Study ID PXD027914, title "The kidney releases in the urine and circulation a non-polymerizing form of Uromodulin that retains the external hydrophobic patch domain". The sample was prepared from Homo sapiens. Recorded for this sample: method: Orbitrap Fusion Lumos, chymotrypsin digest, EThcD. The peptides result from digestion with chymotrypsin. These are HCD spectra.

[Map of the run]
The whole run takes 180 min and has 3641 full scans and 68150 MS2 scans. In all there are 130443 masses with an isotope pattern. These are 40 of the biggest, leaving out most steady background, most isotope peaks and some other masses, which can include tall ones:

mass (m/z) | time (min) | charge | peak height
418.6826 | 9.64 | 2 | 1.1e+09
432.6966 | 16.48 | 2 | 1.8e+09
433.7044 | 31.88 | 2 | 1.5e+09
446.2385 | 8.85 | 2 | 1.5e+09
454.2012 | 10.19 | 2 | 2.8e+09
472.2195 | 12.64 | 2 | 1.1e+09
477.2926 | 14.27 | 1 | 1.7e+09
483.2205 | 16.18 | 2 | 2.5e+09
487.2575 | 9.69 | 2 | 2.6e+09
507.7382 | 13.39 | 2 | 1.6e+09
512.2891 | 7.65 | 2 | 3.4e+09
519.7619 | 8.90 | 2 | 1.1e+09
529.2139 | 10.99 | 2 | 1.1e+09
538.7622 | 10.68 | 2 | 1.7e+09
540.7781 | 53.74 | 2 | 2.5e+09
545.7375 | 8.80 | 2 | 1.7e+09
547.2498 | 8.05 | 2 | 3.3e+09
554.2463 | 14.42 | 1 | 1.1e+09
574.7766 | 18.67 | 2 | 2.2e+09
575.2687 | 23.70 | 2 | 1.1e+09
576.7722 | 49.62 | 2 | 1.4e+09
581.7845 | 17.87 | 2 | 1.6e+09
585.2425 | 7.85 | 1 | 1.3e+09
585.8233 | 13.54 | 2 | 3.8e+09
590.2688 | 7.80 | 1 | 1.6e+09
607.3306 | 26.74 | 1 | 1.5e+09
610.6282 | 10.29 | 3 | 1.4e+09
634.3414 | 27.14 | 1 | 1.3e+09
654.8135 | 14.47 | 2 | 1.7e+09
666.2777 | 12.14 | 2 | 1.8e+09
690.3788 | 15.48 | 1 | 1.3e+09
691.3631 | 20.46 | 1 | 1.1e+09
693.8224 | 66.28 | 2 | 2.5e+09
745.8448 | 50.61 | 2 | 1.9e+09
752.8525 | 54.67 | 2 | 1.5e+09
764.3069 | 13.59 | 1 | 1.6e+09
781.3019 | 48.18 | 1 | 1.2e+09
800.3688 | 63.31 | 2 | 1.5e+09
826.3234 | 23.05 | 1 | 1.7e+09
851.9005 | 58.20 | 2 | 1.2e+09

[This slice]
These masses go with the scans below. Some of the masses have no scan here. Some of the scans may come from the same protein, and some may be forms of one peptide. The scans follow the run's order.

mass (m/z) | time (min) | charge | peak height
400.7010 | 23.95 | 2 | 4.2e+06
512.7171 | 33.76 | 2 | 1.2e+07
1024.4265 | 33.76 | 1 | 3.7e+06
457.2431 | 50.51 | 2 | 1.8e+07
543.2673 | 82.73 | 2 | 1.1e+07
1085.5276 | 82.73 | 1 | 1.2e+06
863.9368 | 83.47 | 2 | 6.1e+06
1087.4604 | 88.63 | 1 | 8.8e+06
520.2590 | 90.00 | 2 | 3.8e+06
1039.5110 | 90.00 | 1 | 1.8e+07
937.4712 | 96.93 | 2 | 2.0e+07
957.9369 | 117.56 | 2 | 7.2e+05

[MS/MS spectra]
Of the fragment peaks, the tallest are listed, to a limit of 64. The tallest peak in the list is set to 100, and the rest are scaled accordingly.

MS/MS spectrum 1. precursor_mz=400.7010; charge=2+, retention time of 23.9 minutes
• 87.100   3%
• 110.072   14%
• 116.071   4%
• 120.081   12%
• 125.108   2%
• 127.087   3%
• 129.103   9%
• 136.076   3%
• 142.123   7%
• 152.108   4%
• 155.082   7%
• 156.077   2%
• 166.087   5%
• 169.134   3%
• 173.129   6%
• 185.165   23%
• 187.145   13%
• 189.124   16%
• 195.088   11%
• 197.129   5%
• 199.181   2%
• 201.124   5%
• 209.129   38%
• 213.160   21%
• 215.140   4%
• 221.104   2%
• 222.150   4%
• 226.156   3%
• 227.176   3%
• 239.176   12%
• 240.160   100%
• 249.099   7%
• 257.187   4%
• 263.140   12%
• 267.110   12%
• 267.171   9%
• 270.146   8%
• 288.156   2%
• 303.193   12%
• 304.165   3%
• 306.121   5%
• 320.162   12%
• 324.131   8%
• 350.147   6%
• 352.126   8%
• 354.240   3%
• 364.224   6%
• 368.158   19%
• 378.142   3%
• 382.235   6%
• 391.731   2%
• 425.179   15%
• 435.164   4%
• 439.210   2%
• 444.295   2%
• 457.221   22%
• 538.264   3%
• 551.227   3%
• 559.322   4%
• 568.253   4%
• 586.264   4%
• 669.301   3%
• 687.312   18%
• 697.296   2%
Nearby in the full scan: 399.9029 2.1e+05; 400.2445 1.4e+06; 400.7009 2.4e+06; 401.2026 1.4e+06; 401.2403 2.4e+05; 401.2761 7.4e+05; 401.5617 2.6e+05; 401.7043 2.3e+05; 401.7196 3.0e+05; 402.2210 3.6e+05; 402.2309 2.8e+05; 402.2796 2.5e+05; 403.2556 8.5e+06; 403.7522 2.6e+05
Sequence: LTEHGPF
Match confidence: confident
Fragment annotation: 110.072: Imm-H, 120.081: Imm-F, 166.087: y1, 187.145: a2, 197.129: b2-H2O, 215.140: b2, 263.140: y2, 306.121: int(EHG-H2O), 320.162: y3, 324.131: int(EHG), 350.147: int(TEH-H2O), 368.158: int(TEH), 425.179: int(TEHG), 439.210: y4-H2O, 457.221: y4, 538.264: b5, 568.253: y5-H2O, 586.264: y5, 669.301: y6-H2O, 687.312: y6

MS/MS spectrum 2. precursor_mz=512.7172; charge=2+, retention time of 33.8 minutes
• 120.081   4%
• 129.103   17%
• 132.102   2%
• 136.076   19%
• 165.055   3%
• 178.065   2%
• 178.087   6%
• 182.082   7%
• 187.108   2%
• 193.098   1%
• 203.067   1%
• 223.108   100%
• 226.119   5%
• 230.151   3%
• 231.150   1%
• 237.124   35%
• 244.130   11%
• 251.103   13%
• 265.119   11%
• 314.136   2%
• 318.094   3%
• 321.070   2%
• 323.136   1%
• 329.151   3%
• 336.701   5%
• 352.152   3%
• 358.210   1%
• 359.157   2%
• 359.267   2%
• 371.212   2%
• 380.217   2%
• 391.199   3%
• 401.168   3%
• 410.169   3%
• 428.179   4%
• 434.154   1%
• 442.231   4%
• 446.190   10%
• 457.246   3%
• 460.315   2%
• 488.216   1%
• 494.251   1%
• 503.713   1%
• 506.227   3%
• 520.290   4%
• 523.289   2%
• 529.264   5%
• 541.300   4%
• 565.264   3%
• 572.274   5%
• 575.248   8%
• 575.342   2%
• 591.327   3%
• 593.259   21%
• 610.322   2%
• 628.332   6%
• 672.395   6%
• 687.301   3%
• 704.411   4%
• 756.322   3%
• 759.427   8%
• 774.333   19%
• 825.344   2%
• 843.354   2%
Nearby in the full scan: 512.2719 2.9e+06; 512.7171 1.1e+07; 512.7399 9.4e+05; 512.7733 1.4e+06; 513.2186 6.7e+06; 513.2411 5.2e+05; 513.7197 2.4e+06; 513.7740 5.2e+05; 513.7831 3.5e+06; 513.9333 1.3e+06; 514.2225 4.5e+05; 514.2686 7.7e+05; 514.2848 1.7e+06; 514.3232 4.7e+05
Sequence: SYSDDKFY
Match confidence: confident
Fragment annotation: 120.081: Imm-F, 136.076: Imm-Y, 182.082: y1, 203.067: int(SD), 223.108: a2, 244.130: int(DK), 251.103: b2, 318.094: int(SDD), 329.151: y2, 359.157: int(DDK), 391.199: int(DKF), 446.190: int(SDDK), 457.246: y3, 503.713: precursor-H2O 2+, 506.227: int(DDKF), 572.274: y4, 687.301: y5, 756.322: y6-H2O, 774.333: y6, 825.344: b7-H2O, 843.354: b7
Likely interfering peptide: TYSPDTKVL (2+, m/z 512.27): 132.102: y1, 265.119: b2, 352.152: b3, 359.267: y3, 460.315: y4, 575.342: y5, 672.395: y6, 759.427: y7

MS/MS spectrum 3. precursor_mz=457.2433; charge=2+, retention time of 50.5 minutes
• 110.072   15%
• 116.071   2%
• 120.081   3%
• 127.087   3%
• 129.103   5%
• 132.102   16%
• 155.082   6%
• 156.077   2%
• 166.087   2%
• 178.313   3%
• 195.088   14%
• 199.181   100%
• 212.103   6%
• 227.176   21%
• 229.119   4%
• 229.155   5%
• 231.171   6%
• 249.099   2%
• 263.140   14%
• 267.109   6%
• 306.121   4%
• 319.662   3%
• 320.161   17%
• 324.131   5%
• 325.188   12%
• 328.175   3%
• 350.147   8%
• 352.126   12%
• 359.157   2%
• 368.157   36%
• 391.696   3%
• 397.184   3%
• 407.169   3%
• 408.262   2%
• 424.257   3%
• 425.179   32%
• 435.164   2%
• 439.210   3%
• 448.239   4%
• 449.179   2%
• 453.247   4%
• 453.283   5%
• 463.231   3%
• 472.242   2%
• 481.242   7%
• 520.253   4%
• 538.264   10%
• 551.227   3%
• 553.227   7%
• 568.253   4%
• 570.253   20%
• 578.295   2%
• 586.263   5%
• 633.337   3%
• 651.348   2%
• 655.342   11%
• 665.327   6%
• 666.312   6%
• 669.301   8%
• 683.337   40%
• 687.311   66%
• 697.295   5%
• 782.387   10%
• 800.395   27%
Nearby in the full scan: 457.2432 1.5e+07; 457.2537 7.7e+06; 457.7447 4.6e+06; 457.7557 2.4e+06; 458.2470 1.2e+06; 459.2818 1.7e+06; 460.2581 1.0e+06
Relative to scan 1, the neutral mass is about 113.08 Da heavier. Shared peaks include that scan's y1, y2, y3, y5 and y6. Moved by the same mass: that scan's b5 to 651.348 (b6 here).
Sequence: LLTEHGPF
Match confidence: confident
Fragment annotation: 110.072: Imm-H, 120.081: Imm-F, 127.087: int(GP-CO), 155.082: int(GP), 166.087: y1, 195.088: int(HG), 199.181: a2, 227.176: b2, 249.099: int(EH-H2O), 263.140: y2, 267.109: int(EH), 306.121: int(EHG-H2O), 320.161: y3, 324.131: int(EHG), 350.147: int(TEH-H2O), 368.157: int(TEH), 391.696: y7-H2O 2+, 425.179: int(TEHG), 439.210: y4-H2O, 448.239: precursor-H2O 2+, 481.242: int(LTEH), 568.253: y5-H2O, 586.263: y5, 633.337: b6-H2O, 651.348: b6, 669.301: y6-H2O, 687.311: y6, 782.387: y7-H2O, 800.395: y7

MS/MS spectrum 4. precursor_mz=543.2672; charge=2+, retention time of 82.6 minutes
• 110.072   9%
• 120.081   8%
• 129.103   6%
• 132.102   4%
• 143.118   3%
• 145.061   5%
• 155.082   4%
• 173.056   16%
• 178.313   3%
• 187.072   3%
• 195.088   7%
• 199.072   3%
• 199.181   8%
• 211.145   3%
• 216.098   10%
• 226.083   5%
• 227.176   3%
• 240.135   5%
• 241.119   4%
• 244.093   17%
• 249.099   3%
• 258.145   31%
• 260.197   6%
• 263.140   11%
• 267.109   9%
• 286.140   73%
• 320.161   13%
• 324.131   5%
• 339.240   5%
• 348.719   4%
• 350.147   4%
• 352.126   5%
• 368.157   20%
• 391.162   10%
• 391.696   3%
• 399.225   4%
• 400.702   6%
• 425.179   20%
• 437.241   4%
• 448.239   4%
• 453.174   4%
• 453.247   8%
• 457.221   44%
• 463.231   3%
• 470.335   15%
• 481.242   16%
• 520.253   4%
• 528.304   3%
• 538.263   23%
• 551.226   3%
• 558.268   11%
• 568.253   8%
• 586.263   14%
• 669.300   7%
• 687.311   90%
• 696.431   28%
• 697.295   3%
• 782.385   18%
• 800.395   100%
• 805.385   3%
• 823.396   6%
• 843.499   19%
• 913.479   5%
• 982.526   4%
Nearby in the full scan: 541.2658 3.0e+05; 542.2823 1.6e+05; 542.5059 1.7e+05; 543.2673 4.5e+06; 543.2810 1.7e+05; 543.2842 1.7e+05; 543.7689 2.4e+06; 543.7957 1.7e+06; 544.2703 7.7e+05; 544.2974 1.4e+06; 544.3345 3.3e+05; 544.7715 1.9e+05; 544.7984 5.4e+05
Against scan 3, the neutral mass is about 172.05 Da heavier. The peaks in common include that scan's y2, y3, y5, y6 and y7. Shifted by that mass: that scan's b2 to 399.225 (b4 here), b6 to 823.396 (b8 here).
Sequence: DGLLTEHGPF
Match confidence: confident
Fragment annotation: 110.072: Imm-H, 120.081: Imm-F, 145.061: a2, 155.082: int(GP), 173.056: b2, 195.088: int(HG), 199.181: int(LL-CO), 227.176: int(LL), 249.099: int(EH-H2O), 258.145: a3, 263.140: y2, 267.109: int(EH), 286.140: b3, 320.161: y3, 324.131: int(EHG), 350.147: int(TEH-H2O), 368.157: int(TEH), 391.696: y7-H2O 2+, 399.225: b4, 400.702: y7 2+, 425.179: int(TEHG), 448.239: y8-H2O 2+, 457.221: y4, 481.242: int(LTEH), 568.253: y5-H2O, 586.263: y5, 669.300: y6-H2O, 687.311: y6, 782.385: y7-H2O, 800.395: y7, 805.385: b8-H2O, 823.396: b8, 913.479: y8

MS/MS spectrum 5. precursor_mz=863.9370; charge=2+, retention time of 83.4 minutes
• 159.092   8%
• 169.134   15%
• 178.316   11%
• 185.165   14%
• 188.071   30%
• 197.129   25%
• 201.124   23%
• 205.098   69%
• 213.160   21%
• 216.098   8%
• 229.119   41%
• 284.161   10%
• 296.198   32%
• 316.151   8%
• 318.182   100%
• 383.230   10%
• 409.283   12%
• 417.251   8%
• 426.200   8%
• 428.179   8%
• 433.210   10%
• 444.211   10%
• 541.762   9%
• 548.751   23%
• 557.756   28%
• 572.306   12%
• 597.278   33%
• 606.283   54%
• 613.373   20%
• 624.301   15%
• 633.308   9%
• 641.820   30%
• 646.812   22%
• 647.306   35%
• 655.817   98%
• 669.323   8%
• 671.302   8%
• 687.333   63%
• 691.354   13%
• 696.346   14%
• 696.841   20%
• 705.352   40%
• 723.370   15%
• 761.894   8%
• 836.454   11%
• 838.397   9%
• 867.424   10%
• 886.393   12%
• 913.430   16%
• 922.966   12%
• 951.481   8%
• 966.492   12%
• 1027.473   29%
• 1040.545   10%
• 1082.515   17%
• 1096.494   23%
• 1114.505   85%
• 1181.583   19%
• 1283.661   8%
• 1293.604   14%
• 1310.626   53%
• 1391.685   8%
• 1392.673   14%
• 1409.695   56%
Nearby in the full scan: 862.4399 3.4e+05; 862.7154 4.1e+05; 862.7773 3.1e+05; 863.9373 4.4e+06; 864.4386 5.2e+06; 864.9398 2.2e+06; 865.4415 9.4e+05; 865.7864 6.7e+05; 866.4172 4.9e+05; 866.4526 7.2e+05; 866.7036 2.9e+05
Sequence: VESQKDPENSPVVLW
Match confidence: confident
Fragment annotation: 159.092: Imm-W, 169.134: int(PV-CO), 185.165: int(VL-CO), 197.129: int(PV), 201.124: a2, 205.098: y1, 213.160: int(VL), 216.098: int(SQ), 229.119: b2, 284.161: int(SPV), 296.198: int(PVV), 316.151: b3, 318.182: y2, 383.230: int(SPVV), 409.283: int(PVVL), 417.251: y3, 426.200: b4-H2O, 428.179: int(PENS), 444.211: b4, 548.751: b10-H2O 2+, 557.756: b10 2+, 572.306: b5, 597.278: b11-H2O 2+, 606.283: b11 2+, 613.373: y5, 624.301: int(PENSPV), 646.812: b12-H2O 2+, 647.306: b12-NH3 2+, 655.817: b12 2+, 669.323: b6-H2O, 687.333: b6, 696.346: b13-H2O 2+, 696.841: b13-NH3 2+, 705.352: b13 2+, 761.894: b14 2+, 913.430: b8, 1027.473: b9, 1040.545: y9, 1096.494: b10-H2O, 1114.505: b10, 1283.661: y11, 1293.604: b12-NH3, 1310.626: b12, 1391.685: b13-H2O, 1392.673: b13-NH3, 1409.695: b13

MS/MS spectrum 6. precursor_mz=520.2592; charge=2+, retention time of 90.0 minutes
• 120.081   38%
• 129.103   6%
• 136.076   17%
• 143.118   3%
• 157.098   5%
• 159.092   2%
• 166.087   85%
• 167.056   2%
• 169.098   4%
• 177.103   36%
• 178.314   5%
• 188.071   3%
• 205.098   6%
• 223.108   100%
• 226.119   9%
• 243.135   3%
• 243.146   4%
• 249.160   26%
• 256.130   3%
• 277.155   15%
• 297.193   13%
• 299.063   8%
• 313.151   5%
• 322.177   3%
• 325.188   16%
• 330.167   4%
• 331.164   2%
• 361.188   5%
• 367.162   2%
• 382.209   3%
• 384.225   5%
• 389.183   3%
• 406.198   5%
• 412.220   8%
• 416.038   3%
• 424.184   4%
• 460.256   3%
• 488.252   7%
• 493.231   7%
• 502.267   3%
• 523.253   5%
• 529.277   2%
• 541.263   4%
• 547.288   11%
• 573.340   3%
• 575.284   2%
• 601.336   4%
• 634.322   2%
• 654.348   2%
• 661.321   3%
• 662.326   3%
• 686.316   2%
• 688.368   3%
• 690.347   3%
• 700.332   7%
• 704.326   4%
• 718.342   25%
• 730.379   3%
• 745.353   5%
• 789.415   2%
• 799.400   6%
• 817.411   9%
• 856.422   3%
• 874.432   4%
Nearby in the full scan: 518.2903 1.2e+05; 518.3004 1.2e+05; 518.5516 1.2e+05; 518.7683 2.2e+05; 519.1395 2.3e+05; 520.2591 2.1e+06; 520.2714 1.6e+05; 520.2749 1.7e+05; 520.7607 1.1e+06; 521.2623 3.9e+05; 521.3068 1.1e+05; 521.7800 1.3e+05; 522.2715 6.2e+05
Sequence: YLESPAGVGF
Match confidence: confident
Fragment annotation: 120.081: Imm-F, 129.103: int(GV-CO), 136.076: Imm-Y, 157.098: int(GV), 166.087: y1, 169.098: int(PA), 205.098: y2-H2O, 223.108: y2, 226.119: int(PAG), 243.135: int(LE), 249.160: a2, 256.130: int(SPA), 277.155: b2, 313.151: int(SPAG), 322.177: y3, 325.188: int(PAGV), 330.167: int(LES), 361.188: y4-H2O, 382.209: int(PAGVG), 406.198: b3, 493.231: b4, 547.288: y6, 634.322: y7, 661.321: b6, 690.347: a7, 700.332: b7-H2O, 718.342: b7, 745.353: y8-H2O, 789.415: a8, 799.400: b8-H2O, 817.411: b8, 856.422: b9-H2O, 874.432: b9

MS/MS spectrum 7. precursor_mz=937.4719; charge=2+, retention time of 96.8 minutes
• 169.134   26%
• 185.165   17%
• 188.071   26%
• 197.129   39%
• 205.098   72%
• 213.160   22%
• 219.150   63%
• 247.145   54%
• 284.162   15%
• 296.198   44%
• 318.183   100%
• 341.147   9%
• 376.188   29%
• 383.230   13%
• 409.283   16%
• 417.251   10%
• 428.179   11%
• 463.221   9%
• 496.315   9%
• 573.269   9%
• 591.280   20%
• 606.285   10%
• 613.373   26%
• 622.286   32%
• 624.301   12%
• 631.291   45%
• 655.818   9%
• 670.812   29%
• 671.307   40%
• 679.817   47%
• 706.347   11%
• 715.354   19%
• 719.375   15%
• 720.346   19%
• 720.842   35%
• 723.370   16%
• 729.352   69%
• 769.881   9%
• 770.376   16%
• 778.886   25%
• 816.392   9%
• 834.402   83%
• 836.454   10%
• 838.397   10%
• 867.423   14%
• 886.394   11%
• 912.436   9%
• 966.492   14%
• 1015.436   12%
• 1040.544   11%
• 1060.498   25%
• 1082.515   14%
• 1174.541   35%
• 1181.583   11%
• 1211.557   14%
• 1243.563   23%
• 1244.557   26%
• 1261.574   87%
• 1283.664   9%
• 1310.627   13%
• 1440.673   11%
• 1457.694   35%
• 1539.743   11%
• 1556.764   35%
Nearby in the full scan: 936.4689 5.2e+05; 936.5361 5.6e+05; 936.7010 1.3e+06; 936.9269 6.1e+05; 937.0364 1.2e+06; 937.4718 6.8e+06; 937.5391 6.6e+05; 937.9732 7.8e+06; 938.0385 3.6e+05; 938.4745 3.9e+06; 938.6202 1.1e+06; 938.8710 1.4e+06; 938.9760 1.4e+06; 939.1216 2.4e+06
Against scan 5, this peptide measures about 147.07 Da heavier. The peaks in common include that scan's y1, y2, y3, y5, y9 and y11. Shifted by that mass: scan 5's b2 to 376.188 (b3 here), b3 to 463.221 (b4 here), b4 to 591.280 (b5 here), b5 to 719.375 (b6 here), b6 to 834.402 (b7 here).
Sequence: FVESQKDPENSPVVLW
Match confidence: confident
Fragment annotation: 169.134: int(PV-CO), 185.165: int(VL-CO), 197.129: int(PV), 205.098: y1, 213.160: int(VL), 219.150: a2, 247.145: b2, 284.162: int(SPV), 296.198: int(PVV), 318.183: y2, 341.147: int(PEN), 376.188: b3, 383.230: int(SPVV), 409.283: int(PVVL), 417.251: y3, 428.179: int(PENS), 463.221: b4, 573.269: b5-H2O, 591.280: b5, 613.373: y5, 622.286: b11-H2O 2+, 624.301: int(PENSPV), 631.291: b11 2+, 670.812: b12-H2O 2+, 671.307: b12-NH3 2+, 679.817: b12 2+, 719.375: b6, 720.346: b13-H2O 2+, 720.842: b13-NH3 2+, 729.352: b13 2+, 769.881: b14-H2O 2+, 770.376: b14-NH3 2+, 778.886: b14 2+, 816.392: b7-H2O, 834.402: b7, 1040.544: y9, 1060.498: b9, 1174.541: b10, 1243.563: b11-H2O, 1244.557: b11-NH3, 1261.574: b11, 1283.664: y11, 1440.673: b13-NH3, 1457.694: b13, 1539.743: b14-NH3, 1556.764: b14

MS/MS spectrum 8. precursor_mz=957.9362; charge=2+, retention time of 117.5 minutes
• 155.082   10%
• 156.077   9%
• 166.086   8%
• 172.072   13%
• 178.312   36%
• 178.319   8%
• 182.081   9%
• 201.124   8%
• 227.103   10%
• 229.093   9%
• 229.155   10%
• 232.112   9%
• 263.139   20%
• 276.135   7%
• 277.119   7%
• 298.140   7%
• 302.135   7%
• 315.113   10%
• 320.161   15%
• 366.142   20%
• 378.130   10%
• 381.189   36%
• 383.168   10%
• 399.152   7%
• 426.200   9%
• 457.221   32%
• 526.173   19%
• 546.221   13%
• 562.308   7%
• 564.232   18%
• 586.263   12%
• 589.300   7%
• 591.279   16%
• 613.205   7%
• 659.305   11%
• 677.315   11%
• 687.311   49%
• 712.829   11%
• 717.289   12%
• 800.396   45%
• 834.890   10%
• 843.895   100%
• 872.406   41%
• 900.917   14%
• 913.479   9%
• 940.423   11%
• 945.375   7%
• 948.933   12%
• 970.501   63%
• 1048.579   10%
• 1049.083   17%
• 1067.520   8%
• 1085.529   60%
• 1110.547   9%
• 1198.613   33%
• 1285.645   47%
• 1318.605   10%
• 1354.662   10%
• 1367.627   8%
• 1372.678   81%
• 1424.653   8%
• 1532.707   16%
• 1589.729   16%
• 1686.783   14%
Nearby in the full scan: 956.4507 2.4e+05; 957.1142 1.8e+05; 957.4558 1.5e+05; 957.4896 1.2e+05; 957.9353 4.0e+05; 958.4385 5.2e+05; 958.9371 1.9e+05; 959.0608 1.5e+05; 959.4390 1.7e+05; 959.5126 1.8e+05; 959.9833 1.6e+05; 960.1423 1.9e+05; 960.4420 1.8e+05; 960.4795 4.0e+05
Relative to scan 4, the neutral mass is about 829.34 Da heavier. The peaks in common include scan 4's y2, y3, y4, y5, y6, y7 and y8.
Sequence: NGGPGC(cam)SSLDGLLTEHGPF
Match confidence: confident
Fragment annotation: 155.082: int(GP), 166.086: y1, 172.072: b2, 201.124: int(SL), 229.093: b3, 263.139: y2, 315.113: int(PGC(cam)), 320.161: y3, 366.142: b5-NH3, 383.168: b5, 457.221: y4, 526.173: b6-NH3, 586.263: y5, 613.205: b7-NH3, 687.311: y6, 800.396: y7, 834.890: y16-H2O 2+, 843.895: y16 2+, 872.406: y17 2+, 900.917: y18 2+, 913.479: y8, 945.375: b10, 948.933: precursor-H2O 2+, 970.501: y9, 1067.520: y10-H2O, 1085.529: y10, 1198.613: y11, 1285.645: y12, 1354.662: y13-H2O, 1372.678: y13, 1532.707: y14, 1589.729: y15, 1686.783: y16

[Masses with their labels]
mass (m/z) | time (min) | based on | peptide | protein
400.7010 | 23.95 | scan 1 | LTEHGPF | CTSA
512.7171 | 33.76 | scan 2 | SYSDDKFY | CTSA
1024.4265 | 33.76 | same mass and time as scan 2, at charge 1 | SYSDDKFY | CTSA
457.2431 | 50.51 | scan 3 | LLTEHGPF | CTSA
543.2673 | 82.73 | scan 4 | DGLLTEHGPF | CTSA
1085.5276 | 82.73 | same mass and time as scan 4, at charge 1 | DGLLTEHGPF | CTSA
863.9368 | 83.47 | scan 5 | VESQKDPENSPVVLW | CTSA
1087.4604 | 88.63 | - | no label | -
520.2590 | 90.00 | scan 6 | YLESPAGVGF | CTSA
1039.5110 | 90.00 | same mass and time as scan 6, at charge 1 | YLESPAGVGF | CTSA
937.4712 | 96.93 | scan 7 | FVESQKDPENSPVVLW | CTSA
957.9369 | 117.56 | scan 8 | NGGPGC(cam)SSLDGLLTEHGPF | CTSA

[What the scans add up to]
- Scans 1, 2, 3, 4, 5, 6, 7 and 8: 8 peptides of Lysosomal protective protein (CTSA, P10619). These scans cover residues 66-81, 83-101 and 125-142 of its 480 residues.